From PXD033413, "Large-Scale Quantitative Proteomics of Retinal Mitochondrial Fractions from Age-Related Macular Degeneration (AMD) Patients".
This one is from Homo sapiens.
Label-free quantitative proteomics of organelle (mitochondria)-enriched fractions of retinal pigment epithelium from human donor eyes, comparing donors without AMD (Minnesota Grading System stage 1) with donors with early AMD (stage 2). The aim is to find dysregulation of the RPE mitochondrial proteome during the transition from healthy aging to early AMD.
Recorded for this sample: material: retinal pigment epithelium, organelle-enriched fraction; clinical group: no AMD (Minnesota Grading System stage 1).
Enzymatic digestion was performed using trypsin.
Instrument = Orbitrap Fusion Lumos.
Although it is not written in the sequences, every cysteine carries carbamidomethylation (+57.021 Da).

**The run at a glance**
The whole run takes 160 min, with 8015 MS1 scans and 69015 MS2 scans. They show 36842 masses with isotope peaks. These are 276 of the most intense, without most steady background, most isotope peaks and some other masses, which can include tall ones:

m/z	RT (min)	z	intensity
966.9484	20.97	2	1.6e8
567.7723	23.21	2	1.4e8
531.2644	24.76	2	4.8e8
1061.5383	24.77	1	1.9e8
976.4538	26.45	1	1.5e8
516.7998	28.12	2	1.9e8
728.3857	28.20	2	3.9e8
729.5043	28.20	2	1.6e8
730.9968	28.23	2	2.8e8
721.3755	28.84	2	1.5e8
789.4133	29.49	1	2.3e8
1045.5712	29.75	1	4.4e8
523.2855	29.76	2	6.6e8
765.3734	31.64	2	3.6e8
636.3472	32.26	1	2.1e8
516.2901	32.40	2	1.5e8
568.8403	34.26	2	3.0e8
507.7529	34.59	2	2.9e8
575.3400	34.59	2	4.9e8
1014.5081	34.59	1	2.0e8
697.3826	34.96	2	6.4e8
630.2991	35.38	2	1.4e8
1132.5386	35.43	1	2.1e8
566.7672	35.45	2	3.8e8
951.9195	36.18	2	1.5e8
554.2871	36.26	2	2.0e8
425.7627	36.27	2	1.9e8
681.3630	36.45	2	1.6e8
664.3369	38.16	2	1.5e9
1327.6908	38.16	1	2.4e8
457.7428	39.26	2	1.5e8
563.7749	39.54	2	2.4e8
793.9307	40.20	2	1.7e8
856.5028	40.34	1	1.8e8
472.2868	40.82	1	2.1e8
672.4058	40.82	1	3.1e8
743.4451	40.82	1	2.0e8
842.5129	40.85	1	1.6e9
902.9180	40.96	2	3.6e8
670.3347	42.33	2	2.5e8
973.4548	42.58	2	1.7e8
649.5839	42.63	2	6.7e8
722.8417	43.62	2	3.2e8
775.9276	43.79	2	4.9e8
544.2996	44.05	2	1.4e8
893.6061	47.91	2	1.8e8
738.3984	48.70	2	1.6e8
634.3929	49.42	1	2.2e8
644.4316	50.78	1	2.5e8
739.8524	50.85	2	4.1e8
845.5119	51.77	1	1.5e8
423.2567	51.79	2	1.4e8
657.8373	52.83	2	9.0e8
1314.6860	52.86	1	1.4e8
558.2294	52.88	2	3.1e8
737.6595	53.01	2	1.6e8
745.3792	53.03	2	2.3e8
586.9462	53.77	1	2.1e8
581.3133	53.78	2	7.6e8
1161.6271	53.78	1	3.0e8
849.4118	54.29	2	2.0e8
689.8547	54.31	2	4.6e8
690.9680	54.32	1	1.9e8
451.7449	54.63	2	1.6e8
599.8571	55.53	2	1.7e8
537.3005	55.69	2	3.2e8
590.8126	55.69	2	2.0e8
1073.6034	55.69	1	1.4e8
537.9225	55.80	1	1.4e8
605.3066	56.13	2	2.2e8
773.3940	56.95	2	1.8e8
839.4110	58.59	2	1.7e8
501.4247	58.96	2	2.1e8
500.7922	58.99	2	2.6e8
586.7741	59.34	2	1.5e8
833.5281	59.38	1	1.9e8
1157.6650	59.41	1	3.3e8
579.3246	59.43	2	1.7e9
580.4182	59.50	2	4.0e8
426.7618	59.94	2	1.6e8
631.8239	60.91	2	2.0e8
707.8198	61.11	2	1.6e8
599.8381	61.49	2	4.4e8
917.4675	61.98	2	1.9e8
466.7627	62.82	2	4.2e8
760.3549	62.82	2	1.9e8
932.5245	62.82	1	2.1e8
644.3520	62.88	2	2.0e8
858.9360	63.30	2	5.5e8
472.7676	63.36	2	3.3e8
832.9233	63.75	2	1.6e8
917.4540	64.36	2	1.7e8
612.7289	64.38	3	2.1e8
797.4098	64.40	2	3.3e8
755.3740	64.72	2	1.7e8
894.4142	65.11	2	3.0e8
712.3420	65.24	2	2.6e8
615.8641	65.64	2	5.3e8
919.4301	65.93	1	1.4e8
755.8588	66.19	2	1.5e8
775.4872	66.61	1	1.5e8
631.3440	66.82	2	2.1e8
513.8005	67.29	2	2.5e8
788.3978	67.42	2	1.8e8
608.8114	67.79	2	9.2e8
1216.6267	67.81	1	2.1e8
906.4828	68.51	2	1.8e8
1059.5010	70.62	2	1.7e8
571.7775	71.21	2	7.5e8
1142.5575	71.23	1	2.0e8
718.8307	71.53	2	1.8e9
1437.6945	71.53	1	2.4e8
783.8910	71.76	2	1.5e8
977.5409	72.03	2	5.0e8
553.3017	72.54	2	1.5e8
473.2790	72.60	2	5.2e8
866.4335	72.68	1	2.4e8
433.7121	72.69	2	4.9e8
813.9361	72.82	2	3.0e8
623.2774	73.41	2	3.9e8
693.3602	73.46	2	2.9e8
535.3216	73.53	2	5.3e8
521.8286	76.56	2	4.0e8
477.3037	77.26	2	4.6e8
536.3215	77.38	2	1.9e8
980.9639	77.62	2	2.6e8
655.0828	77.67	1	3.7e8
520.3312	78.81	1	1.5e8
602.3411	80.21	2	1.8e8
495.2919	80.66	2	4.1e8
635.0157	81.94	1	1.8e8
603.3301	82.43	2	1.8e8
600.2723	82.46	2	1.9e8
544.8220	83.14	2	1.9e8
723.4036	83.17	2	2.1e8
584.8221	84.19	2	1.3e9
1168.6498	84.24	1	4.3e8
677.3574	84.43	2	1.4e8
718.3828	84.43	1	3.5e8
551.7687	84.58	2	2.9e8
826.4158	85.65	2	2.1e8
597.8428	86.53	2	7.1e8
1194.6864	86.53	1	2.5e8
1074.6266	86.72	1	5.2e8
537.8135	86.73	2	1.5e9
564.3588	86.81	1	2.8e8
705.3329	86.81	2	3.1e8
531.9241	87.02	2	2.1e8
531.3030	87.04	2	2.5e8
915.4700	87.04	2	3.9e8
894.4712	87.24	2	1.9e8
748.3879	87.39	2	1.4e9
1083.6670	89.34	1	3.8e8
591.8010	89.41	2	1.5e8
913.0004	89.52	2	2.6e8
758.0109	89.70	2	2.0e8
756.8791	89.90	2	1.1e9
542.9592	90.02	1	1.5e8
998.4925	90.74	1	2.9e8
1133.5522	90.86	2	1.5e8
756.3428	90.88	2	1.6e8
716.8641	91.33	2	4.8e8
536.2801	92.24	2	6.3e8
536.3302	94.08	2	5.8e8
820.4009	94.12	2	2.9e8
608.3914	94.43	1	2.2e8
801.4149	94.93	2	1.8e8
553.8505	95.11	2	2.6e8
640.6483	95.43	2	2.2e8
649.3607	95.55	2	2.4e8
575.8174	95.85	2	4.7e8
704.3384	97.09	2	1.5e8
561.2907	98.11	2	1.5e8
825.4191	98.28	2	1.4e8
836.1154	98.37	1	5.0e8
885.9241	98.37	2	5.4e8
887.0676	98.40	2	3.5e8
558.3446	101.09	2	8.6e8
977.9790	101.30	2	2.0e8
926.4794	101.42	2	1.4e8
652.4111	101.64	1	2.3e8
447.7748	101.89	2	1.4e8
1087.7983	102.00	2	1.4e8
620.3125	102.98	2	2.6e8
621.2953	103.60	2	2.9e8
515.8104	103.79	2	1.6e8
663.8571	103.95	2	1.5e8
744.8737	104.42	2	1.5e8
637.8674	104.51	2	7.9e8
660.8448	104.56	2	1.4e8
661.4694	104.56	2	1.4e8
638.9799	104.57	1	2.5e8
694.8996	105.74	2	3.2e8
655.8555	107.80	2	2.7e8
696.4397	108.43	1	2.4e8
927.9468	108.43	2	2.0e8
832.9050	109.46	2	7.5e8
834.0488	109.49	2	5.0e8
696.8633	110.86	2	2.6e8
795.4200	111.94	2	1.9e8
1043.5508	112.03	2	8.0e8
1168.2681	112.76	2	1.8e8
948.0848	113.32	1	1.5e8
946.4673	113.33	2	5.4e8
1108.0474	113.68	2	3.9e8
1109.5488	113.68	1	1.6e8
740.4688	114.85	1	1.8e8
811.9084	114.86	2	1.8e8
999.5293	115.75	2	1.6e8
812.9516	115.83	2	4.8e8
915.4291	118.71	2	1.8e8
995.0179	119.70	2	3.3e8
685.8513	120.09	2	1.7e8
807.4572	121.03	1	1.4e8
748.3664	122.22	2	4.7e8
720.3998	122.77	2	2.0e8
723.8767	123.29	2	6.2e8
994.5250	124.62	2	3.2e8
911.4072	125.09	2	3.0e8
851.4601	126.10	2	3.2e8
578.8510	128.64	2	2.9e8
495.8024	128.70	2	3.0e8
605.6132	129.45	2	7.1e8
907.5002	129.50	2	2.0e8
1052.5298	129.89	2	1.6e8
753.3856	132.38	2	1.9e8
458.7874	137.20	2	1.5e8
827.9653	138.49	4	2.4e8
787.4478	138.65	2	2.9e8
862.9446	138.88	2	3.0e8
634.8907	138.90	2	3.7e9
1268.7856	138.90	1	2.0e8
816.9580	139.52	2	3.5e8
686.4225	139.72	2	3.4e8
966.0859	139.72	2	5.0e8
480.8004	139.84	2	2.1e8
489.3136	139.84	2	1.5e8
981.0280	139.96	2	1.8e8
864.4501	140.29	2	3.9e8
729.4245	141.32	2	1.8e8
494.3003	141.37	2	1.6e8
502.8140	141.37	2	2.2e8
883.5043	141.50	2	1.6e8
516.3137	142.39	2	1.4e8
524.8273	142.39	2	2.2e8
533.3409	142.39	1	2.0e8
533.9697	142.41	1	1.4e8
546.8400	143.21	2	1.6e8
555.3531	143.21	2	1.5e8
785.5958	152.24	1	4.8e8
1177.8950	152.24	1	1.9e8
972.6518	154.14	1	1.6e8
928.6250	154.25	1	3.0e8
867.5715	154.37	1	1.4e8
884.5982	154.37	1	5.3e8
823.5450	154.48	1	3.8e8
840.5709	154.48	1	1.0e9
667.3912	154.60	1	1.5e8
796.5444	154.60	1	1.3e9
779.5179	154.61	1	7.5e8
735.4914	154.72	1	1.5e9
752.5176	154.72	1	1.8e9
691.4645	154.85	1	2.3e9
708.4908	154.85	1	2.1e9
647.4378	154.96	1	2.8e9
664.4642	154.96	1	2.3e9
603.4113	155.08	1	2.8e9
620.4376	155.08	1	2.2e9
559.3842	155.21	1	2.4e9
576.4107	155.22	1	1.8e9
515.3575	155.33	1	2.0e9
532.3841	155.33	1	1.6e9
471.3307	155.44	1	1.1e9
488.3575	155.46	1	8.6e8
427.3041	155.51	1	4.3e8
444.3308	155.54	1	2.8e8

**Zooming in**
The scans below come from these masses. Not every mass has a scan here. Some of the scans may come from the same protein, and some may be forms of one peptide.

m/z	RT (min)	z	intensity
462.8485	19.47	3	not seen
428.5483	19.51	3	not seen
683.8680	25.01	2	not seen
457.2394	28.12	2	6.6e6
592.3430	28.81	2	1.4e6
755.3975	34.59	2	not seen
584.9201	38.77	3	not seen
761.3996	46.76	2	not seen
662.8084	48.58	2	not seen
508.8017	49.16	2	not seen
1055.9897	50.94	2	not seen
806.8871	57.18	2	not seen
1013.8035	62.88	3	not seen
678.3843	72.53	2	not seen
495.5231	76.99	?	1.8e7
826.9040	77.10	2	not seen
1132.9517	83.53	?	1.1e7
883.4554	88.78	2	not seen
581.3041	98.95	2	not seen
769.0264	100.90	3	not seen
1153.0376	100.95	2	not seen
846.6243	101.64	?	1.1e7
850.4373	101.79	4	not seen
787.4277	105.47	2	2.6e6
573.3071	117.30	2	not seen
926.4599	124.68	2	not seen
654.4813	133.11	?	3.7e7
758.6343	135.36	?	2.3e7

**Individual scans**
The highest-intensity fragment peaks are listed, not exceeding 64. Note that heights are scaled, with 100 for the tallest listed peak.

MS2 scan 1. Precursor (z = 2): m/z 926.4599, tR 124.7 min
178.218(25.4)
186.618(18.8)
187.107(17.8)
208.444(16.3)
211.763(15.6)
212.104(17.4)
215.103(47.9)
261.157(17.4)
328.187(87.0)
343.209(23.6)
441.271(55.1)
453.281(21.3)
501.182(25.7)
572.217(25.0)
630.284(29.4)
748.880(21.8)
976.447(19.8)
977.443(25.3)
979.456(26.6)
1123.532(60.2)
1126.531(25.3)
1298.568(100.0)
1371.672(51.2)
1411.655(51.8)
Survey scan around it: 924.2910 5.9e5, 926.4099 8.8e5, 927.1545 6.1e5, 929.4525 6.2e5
Match: DVILLGDFNADCASLTK
Reliability: strong
Protein: Deoxyribonuclease-1-like 1 (DNASE1L1, P49184)
Fragment matches: y9 979.456 | y10 1126.531 | y12 1298.568 | y13 1411.655 | b2 215.103 | b3 328.187 | b4 441.271 | a2 187.107

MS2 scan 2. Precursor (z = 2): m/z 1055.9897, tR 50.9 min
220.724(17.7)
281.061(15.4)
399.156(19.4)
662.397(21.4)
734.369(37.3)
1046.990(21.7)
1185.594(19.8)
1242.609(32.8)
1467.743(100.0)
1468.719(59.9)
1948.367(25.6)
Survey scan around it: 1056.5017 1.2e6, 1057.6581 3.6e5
Match: SPGEDASPGAGHEQEAFLGVR
Reliability: weak
Protein: Beta/gamma crystallin domain-containing protein 1 (CRYBG1, Q9Y4K1), if the peptide is right
Fragment matches: y6 662.397 | y10 1185.594 | y11 1242.609 | y14 1467.743 | y14(2+) 734.369 | parent-H2O(2+) 1046.990

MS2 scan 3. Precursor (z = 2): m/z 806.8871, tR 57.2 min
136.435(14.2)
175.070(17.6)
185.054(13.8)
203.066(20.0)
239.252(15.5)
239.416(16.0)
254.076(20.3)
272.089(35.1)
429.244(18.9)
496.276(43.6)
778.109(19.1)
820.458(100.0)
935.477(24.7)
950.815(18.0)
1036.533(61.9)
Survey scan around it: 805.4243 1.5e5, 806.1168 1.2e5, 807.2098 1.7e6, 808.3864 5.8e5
Match: DSSSSLTDPQVSYVK
Reliability: strong
Protein: FERM, ARHGEF and pleckstrin domain-containing protein 2 (FARP2, O94887)
Fragment matches: y4 496.276 | y7 820.458 | y8 935.477 | y9 1036.533 | b2 203.066 | b2-H2O 185.054 | b3-H2O 272.089 | a2 175.070

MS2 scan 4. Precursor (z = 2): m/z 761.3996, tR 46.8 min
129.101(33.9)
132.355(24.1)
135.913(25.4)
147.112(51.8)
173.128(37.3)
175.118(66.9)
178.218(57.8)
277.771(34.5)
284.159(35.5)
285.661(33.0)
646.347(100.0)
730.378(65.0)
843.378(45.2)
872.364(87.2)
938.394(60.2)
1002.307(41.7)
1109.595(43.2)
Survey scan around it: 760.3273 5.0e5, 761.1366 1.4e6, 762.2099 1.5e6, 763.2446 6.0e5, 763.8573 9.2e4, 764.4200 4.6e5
Match: unidentified

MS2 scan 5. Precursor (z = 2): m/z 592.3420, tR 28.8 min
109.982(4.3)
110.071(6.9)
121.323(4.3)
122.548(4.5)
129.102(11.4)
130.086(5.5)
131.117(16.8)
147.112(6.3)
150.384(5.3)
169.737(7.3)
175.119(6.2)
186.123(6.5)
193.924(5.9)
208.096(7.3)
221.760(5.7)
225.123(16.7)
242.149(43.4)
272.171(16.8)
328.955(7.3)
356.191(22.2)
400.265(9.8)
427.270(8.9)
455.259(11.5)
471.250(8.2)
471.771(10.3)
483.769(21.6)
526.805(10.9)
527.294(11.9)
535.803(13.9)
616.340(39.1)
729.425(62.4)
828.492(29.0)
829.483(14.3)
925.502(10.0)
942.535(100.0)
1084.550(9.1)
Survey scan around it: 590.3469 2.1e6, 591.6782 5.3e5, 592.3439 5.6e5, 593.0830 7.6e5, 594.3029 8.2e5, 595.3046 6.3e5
Match: IQNVLSEKPR
Reliability: very strong
Protein: Serum paraoxonase/lactonase 3 (PON3, Q15166)
Fragment matches: y1 175.119 | y2 272.171 | y3 400.265 | y5 616.340 | y6 729.425 | y7 828.492 | y8 942.535 | y8(2+) 471.771 | y9(2+) 535.803 | b2 242.149 | b3 356.191 | b4 455.259 | y8-NH3 925.502 | b2-NH3 225.123

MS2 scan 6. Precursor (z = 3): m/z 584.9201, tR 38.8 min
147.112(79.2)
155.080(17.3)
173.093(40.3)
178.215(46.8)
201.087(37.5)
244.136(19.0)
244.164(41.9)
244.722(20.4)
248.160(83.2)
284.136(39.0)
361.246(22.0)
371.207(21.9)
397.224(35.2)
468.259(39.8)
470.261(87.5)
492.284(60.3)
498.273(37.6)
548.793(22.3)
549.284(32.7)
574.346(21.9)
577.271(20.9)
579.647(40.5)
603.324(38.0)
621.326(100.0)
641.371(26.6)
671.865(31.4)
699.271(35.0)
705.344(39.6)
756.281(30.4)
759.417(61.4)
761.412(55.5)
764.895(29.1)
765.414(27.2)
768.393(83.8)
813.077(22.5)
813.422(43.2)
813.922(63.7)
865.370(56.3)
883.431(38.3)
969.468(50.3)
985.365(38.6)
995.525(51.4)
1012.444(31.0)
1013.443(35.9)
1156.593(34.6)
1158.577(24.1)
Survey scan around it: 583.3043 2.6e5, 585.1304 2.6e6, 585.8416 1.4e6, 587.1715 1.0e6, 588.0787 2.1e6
Match: SQHSSGN(+0.98)GNDFEMITK
Reliability: strong
Protein: Translocation protein SEC62 (SEC62, Q99442)
Fragment matches: y1 147.112 | y2 248.160 | y3 361.246 | y4 492.284 | y5 621.326 | y6 768.393 | y7 883.431 | b7 699.271 | b8 756.281 | b10 985.365 | y5-H2O 603.324

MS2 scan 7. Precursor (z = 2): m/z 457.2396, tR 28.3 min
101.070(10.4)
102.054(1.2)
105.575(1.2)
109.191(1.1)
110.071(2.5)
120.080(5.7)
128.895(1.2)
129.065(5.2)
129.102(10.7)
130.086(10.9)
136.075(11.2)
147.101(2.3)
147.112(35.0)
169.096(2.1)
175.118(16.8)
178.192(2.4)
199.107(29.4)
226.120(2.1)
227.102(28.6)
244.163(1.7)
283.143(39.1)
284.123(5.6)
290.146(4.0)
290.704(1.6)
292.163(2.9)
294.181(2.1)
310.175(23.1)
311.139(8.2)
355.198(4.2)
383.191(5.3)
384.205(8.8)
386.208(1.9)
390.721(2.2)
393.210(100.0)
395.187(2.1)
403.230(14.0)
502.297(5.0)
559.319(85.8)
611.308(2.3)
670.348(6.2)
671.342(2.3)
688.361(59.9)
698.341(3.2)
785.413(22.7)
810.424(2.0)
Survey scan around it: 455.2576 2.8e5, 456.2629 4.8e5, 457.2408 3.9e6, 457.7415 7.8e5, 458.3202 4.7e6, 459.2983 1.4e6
Match: GAPEGVIDR
Reliability: very strong
Protein: Sarcoplasmic/endoplasmic reticulum calcium ATPase 2 (ATP2A2, P16615) (or a close relative)
Fragment matches: y1 175.118 | y2 290.146 | y3 403.230 | y4 502.297 | y5 559.319 | y6 688.361 | y7 785.413 | y7(2+) 393.210 | b2 129.065 | b3 226.120 | y6-H2O 670.348 | y7-H2O(2+) 384.205 | a2 101.070 | internal AP 169.096 | internal PE-CO 199.107 | internal PE 227.102 | internal PEG 284.123 | internal PEGV 383.191 | immonium E 102.054

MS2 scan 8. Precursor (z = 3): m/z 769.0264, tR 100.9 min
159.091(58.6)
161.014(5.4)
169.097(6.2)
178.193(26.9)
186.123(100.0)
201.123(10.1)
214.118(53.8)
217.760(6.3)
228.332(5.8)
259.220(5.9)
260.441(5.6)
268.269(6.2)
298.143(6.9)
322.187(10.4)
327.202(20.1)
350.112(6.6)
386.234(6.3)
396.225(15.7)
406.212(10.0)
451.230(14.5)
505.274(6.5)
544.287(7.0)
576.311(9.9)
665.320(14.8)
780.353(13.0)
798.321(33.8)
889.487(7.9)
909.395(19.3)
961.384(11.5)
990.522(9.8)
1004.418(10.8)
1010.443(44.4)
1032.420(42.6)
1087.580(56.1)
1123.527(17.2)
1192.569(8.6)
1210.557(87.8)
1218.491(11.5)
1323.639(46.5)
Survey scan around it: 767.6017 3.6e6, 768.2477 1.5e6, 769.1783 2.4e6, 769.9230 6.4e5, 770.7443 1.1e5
Match: HLCGDTNYAWPTAEIAVMGAK
Reliability: strong
Protein: Propionyl-CoA carboxylase beta chain, mitochondrial (PCCB, P05166)
Fragment matches: y4 406.212 | y5 505.274 | y6 576.311 | y9 889.487 | y10 990.522 | y11 1087.580 | y11(2+) 544.287 | b7 798.321 | b8 961.384 | b9 1032.420 | b10 1218.491 | y2-NH3 201.123 | a9 1004.418 | immonium W 159.091
Further peaks fit a co-eluting peptide: NVISLTEDVDEFR/2 at m/z 768.88, with b2 214.118 | y2 322.187 | b3 327.202 | y3 451.230 | y5 665.320 | y6 780.353 | y7 909.395 | y8 1010.443 | y9 1123.527 | y10 1210.557 | y11 1323.639

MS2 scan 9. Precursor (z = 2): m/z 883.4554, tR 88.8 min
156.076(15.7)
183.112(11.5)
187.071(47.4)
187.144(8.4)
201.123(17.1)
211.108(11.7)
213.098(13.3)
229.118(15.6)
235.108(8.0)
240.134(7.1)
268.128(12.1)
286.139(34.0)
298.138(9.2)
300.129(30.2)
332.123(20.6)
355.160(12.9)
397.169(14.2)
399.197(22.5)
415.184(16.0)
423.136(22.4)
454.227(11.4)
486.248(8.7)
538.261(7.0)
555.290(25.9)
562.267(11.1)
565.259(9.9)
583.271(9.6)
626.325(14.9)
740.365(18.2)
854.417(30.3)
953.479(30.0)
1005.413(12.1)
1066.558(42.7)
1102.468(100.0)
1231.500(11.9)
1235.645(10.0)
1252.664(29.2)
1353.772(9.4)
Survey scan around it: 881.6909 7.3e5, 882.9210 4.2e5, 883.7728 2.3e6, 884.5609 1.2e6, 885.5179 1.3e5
Match: EVGEVSVLVNNAGVVSGH
Reliability: very strong
Protein: Retinol dehydrogenase 10 (RDH10, Q8IZV5)
Fragment matches: y1 156.076 | y2 213.098 | y3 300.129 | y4 399.197 | y6 555.290 | y7 626.325 | y8 740.365 | y9 854.417 | y10 953.479 | y11 1066.558 | y13 1252.664 | b2 229.118 | b3 286.139 | b4 415.184 | y13-NH3 1235.645 | b2-H2O 211.108 | b3-H2O 268.128 | b4-H2O 397.169 | b6-H2O 583.271 | a2 201.123 | internal GE 187.071

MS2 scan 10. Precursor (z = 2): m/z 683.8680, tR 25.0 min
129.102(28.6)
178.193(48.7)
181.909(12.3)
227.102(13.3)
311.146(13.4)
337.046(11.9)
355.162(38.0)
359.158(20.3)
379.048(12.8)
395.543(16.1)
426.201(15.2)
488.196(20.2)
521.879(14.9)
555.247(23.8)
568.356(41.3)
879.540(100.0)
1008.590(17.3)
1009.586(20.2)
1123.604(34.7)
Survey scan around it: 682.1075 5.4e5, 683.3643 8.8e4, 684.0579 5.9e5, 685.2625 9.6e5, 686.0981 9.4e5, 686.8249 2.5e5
Match: DKDEPTLPAKPR
Reliability: strong
Protein: Sodium/potassium/calcium exchanger 2 (SLC24A2, Q9UI40)
Fragment matches: y5 568.356 | y8 879.540 | y9 1008.590 | y10 1123.604 | b3 359.158 | b4 488.196 | b2-NH3 227.102 | y9 iso1 1009.586

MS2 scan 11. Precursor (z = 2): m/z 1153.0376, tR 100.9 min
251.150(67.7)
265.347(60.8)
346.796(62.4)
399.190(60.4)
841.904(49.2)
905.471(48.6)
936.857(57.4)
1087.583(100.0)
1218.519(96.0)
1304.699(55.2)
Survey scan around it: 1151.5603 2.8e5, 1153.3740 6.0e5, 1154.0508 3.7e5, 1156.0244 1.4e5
Match: HLCGDTNYAWPTAEIAVMGAK
Reliability: weak
Protein: Propionyl-CoA carboxylase beta chain, mitochondrial (PCCB, P05166), if the peptide is right
Fragment matches: y11 1087.583 | b2 251.150 | b10 1218.519 | internal PTAE 399.190

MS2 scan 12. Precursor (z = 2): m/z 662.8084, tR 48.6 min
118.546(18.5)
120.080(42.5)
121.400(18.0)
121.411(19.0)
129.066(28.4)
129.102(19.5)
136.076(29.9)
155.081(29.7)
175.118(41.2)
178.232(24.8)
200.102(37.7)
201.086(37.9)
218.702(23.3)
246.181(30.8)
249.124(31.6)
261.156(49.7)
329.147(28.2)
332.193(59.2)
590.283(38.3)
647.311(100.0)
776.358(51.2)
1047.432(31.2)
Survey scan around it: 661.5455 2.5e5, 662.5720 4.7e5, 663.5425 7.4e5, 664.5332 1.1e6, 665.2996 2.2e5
Match: no confident match

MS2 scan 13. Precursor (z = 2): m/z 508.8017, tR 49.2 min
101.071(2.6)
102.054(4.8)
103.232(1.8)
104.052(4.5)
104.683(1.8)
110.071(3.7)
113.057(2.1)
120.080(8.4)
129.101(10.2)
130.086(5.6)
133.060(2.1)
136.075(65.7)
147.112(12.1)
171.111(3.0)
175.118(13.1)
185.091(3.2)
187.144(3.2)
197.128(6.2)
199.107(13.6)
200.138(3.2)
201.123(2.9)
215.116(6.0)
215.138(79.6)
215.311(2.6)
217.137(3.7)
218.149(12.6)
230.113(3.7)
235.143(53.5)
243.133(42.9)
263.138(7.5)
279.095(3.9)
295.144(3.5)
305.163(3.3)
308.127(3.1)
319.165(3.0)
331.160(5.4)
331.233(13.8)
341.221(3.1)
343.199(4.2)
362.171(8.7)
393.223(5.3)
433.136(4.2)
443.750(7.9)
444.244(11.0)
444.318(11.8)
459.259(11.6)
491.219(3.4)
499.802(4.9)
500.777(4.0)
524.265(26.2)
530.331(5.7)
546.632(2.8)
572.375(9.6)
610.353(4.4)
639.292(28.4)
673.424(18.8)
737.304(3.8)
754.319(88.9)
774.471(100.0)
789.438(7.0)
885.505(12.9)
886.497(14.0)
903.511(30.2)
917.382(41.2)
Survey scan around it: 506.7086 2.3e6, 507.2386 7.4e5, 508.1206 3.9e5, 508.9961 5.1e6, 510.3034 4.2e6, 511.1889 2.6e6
Match: LETTQLLAK
Reliability: very strong
Protein: Epimerase family protein SDR39U1 (SDR39U1, Q9NRG7)
Fragment matches: y1 147.112 | y2 218.149 | y3 331.233 | y4 444.318 | y5 572.375 | y6 673.424 | y7 774.471 | y8 903.511 | b2 243.133 | y1-H2O 129.101 | y1-NH3 130.086 | y2-H2O 200.138 | y2-NH3 201.123 | y8-H2O 885.505 | y8-NH3(2+) 443.750 | a2 215.138 | internal TQ 230.113 | internal TTQ 331.160 | internal TQL 343.199 | internal TTQL 444.244 | immonium Q 101.071 | immonium E 102.054

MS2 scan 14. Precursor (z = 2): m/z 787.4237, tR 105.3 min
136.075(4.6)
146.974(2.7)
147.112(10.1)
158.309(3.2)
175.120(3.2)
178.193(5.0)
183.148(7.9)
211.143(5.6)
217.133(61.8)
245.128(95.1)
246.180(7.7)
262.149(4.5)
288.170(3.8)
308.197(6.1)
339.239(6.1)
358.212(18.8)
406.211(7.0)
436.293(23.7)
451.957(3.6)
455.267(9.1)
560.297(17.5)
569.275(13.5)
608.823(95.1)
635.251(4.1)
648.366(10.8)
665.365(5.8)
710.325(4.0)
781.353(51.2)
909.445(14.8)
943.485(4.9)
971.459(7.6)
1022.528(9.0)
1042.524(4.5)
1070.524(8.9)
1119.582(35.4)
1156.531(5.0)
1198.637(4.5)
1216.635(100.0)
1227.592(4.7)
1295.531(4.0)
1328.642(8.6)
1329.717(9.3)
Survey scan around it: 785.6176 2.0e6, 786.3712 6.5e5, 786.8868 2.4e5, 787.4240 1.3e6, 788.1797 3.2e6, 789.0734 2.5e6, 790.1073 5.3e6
Match: PFLPPLKPDYCVK
Reliability: very strong
Protein: Retinol dehydrogenase 10 (RDH10, Q8IZV5)
Fragment matches: y1 147.112 | y2 246.180 | y3 406.211 | y4 569.275 | y6 781.353 | y7 909.445 | y8 1022.528 | y9 1119.582 | y9(2+) 560.297 | y10 1216.635 | y10(2+) 608.823 | y11 1329.717 | y11(2+) 665.365 | b2 245.128 | b3 358.212 | b4 455.267 | y10-H2O 1198.637 | a2 217.133 | internal LP-CO 183.148 | internal LP 211.143 | internal LPP 308.197 | internal PLK 339.239 | internal PPLK 436.293 | internal PDYCV 635.251 | internal PPLKPD 648.366 | immonium Y 136.075

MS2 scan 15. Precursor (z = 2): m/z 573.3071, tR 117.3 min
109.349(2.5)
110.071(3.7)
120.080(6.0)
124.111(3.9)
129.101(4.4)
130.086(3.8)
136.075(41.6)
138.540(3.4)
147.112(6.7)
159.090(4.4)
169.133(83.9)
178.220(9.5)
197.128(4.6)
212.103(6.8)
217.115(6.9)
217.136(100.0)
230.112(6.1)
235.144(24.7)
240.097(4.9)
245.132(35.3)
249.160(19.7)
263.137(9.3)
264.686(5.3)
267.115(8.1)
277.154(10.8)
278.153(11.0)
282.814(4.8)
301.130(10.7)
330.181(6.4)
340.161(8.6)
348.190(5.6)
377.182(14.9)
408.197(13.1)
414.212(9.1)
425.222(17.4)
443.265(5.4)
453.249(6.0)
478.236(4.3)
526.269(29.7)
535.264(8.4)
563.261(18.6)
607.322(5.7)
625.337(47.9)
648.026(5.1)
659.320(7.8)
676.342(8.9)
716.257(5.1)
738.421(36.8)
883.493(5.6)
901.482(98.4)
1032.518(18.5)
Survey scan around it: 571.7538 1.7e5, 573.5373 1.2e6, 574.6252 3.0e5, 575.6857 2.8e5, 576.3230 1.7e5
Match: LMYIVTFMK
Reliability: very strong
Protein: Retinol dehydrogenase 10 (RDH10, Q8IZV5)
Fragment matches: y1 147.112 | y2 278.153 | y3 425.222 | y4 526.269 | y5 625.337 | y6 738.421 | y7 901.482 | y8 1032.518 | b2 245.132 | b3 408.197 | y1-H2O 129.101 | y1-NH3 130.086 | y5-H2O 607.322 | a2 217.136 | internal YI-CO 249.160 | internal YI 277.154 | internal VTF-H2O 330.181 | internal VTF 348.190 | immonium F 120.080 | immonium Y 136.075

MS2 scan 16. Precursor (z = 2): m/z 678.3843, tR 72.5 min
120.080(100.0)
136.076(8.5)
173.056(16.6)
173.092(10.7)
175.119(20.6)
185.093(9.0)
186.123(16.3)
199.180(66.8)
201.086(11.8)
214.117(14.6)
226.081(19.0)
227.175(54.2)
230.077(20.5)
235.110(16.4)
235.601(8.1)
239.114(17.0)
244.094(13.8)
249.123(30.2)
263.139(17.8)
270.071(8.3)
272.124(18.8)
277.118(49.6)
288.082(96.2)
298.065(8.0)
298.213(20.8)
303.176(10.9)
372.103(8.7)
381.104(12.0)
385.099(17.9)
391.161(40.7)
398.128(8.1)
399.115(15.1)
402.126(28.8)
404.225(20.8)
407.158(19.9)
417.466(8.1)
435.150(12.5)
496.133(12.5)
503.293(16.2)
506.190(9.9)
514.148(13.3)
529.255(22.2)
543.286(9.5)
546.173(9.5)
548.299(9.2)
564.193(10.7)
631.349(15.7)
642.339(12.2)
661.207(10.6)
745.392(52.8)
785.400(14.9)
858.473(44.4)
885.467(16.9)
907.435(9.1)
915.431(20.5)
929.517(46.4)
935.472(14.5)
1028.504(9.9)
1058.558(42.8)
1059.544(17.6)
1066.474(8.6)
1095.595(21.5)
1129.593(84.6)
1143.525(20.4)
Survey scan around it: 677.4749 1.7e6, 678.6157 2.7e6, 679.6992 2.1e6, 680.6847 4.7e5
Match: LLAEALNQVTQR
Reliability: very strong
Protein: Protein kinase C delta type (PRKCD, Q05655)
Fragment matches: y1 175.119 | y2 303.176 | y3 404.225 | y4 503.293 | y5 631.349 | y6 745.392 | y7 858.473 | y8 929.517 | y9 1058.558 | y10 1129.593 | b2 227.175 | b3 298.213 | a2 199.180 | internal AEA 272.124

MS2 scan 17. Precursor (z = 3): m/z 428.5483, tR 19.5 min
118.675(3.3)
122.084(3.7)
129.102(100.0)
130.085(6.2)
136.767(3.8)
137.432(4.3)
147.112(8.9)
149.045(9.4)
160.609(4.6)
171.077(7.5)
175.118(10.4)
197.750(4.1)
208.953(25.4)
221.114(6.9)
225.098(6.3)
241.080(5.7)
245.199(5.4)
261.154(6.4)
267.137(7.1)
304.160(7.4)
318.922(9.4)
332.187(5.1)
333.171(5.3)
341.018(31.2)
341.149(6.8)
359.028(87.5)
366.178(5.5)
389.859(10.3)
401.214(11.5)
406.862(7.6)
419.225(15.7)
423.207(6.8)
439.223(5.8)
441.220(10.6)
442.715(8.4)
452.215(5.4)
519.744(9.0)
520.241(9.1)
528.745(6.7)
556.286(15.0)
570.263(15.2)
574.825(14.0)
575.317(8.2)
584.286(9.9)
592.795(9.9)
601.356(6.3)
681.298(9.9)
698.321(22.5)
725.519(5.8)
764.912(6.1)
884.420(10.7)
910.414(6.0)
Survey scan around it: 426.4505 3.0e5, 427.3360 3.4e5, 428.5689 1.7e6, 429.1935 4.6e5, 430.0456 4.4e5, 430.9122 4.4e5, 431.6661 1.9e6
Match: KGDVSVQEHER
Reliability: very strong
Protein: Contactin-3 (CNTN3, Q9P232)
Fragment matches: y1 175.118 | y2 304.160 | y3 441.220 | y3(2+) 221.114 | y4 570.263 | y5 698.321 | y7 884.420 | y7(2+) 442.715 | y3-H2O 423.207 | y5-NH3 681.298 | y5-NH3(2+) 341.149

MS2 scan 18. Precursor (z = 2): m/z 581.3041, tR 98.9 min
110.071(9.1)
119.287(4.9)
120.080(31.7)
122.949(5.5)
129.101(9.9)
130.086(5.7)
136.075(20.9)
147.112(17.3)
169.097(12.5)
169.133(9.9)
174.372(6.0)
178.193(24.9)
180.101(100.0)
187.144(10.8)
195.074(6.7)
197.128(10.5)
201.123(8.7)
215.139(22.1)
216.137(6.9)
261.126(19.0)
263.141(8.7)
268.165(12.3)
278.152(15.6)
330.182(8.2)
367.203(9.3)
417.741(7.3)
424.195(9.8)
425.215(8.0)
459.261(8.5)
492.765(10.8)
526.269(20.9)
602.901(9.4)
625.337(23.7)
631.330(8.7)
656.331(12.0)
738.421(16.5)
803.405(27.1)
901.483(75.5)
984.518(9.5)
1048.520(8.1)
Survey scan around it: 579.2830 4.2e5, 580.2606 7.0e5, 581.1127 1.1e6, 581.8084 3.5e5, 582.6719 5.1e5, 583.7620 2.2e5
Relative to scan 15, this peptide measures about 15.99 Da heavier. The peaks in common include scan 15's y1, y2, y3, y4, y5, y6 and y7. Moved by the same mass: scan 15's b2 to 261.126, b3 to 424.195, y8 to 1048.520.
Match: LM(+15.99)YIVTFMK
Reliability: very strong
Protein: Retinol dehydrogenase 10 (RDH10, Q8IZV5)
Fragment matches: y1 147.112 | y2 278.152 | y3 425.215 | y4 526.269 | y5 625.337 | y6 738.421 | y7 901.483 | y8 1048.520 | b2 261.126 | b3 424.195 | y1-H2O 129.101 | y1-NH3 130.086 | y8-CH4SO 984.518 | b2-CH4SO 197.128 | internal VT 201.123 | immonium F 120.080 | immonium Y 136.075

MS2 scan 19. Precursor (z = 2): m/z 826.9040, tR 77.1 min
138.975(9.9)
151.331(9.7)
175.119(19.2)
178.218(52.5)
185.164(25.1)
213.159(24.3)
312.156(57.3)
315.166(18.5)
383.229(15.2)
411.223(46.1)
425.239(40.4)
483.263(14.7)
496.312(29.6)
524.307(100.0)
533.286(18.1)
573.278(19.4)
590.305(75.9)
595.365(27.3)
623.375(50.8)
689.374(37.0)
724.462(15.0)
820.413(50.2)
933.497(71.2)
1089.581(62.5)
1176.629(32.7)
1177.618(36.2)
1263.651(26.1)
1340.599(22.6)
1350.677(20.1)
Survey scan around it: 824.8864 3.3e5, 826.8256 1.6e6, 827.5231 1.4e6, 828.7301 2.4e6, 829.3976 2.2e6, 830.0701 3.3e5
Match: GTGSSSSGVLMVGPNFR
Reliability: very strong
Protein: Casein kinase I isoform gamma-3 (CSNK1G3, Q9Y6M4)
Fragment matches: y1 175.119 | y4 533.286 | y5 590.305 | y6 689.374 | y7 820.413 | y8 933.497 | y10 1089.581 | y11 1176.629 | y12 1263.651 | y13 1350.677 | y5-NH3 573.278 | internal VL-CO 185.164 | internal VL 213.159

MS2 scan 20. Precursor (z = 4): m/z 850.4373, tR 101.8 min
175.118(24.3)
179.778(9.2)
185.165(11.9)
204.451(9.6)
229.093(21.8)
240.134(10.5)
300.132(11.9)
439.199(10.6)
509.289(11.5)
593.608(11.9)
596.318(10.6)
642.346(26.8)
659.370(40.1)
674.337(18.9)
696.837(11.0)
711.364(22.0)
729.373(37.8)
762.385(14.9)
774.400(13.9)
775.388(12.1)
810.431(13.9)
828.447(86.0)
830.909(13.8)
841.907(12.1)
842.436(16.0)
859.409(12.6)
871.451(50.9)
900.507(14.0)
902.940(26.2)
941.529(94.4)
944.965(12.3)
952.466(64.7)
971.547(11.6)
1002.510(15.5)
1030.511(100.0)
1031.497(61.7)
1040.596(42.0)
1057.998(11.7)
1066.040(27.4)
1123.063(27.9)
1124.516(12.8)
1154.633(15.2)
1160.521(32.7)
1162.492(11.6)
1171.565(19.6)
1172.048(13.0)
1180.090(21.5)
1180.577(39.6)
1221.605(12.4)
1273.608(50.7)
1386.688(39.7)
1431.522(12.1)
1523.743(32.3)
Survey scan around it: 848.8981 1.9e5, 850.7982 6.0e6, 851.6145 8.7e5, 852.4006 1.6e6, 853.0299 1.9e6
Match: KEVGEVSVLVNNAGVVSGHHLLECPDELIER
Reliability: very strong
Protein: Retinol dehydrogenase 10 (RDH10, Q8IZV5)
Fragment matches: y1 175.118 | y5 659.370 | y6 774.400 | y7 871.451 | y8 1031.497 | y9 1160.521 | y10 1273.608 | y11 1386.688 | y12 1523.743 | y12(2+) 762.385 | y13(2+) 830.909 | y14(2+) 859.409 | y15(2+) 902.940 | y16(2+) 952.466 | y18(2+) 1030.511 | y19(2+) 1066.040 | y20(2+) 1123.063 | y21(2+) 1180.090 | b6 642.346 | b7 729.373 | b8 828.447 | b9 941.529 | b10 1040.596 | b11 1154.633 | y21-NH3(2+) 1171.565 | b2-H2O 240.134 | b7-H2O 711.364 | b8-H2O 810.431 | internal NN 229.093 | internal NNA 300.132

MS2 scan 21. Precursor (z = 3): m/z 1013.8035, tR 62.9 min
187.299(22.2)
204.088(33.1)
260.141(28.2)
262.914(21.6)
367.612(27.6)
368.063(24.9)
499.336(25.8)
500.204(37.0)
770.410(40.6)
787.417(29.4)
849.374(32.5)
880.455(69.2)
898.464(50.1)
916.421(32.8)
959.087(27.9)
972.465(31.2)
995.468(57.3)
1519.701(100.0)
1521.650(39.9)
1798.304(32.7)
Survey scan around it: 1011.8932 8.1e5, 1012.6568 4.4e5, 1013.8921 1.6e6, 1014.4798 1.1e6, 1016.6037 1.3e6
Match: no confident match

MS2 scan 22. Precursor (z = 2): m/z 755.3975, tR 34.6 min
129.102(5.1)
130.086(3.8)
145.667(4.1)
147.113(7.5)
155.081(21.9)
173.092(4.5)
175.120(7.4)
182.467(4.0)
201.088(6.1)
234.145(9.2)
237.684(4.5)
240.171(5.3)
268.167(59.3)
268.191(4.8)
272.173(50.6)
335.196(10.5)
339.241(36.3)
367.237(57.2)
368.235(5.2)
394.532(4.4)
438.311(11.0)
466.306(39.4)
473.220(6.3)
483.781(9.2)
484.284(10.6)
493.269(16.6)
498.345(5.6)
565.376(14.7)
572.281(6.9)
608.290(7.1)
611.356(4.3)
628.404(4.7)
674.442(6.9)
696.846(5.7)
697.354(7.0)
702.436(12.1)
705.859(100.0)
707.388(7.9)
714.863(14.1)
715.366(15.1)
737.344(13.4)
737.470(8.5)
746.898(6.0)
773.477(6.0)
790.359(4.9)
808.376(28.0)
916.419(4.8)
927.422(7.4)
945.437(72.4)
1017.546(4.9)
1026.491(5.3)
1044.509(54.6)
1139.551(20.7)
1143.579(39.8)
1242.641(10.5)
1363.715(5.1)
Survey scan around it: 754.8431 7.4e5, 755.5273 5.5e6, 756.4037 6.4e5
Match: no peptide assigned

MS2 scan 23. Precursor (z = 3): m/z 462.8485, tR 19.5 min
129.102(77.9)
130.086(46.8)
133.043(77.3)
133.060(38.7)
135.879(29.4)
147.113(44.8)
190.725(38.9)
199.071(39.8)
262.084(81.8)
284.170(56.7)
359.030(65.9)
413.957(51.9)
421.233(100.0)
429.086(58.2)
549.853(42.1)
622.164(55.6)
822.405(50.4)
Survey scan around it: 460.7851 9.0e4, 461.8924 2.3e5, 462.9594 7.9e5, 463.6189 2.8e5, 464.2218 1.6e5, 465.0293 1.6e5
Match: CEDCGMNVHHK
Reliability: very strong
Protein: Protein kinase C delta type (PRKCD, Q05655)
Fragment matches: y1 147.113 | y2 284.170 | y3 421.233 | y7 822.405 | b5 622.164 | y1-H2O 129.102 | y1-NH3 130.086 | a1 133.043 | a2 262.084

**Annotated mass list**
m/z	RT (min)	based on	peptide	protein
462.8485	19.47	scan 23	CEDCGMNVHHK	PRKCD
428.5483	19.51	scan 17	KGDVSVQEHER	CNTN3
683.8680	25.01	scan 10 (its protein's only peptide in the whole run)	DKDEPTLPAKPR	SLC24A2 (rests on one peptide)
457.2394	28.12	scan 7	GAPEGVIDR	ATP2A2 (or a close relative)
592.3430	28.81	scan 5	IQNVLSEKPR	PON3
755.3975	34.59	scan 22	not assigned	-
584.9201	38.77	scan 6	SQHSSGN(+0.98)GNDFEMITK	SEC62
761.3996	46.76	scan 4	not assigned	-
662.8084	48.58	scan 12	not assigned	-
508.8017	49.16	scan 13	LETTQLLAK	SDR39U1
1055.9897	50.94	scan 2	SPGEDASPGAGHEQEAFLGVR (uncertain)	CRYBG1, if the peptide is right
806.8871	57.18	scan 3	DSSSSLTDPQVSYVK	FARP2
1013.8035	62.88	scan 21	not assigned	-
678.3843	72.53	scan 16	LLAEALNQVTQR	PRKCD
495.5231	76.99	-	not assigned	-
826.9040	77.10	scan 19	GTGSSSSGVLMVGPNFR	CSNK1G3
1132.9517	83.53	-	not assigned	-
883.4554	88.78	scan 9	EVGEVSVLVNNAGVVSGH	RDH10
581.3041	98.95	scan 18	LM(+15.99)YIVTFMK	RDH10
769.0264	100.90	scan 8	HLCGDTNYAWPTAEIAVMGAK	PCCB
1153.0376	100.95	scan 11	HLCGDTNYAWPTAEIAVMGAK (uncertain)	PCCB, if the peptide is right
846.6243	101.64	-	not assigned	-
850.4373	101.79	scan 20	KEVGEVSVLVNNAGVVSGHHLLECPDELIER	RDH10
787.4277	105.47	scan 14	PFLPPLKPDYCVK	RDH10
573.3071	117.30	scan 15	LMYIVTFMK	RDH10
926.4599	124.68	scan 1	DVILLGDFNADCASLTK	DNASE1L1
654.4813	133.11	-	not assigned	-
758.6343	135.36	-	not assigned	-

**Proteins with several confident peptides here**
- Scans 9, 14, 15, 18 and 20: 4 peptides of Retinol dehydrogenase 10 (RDH10, Q8IZV5). These scans cover residues 134-164, 262-274 and 292-300 of its 341 residues.
- Scans 16 and 23: 2 peptides of Protein kinase C delta type (PRKCD, Q05655). These scans cover residues 261-271 and 286-297 of its 676 residues.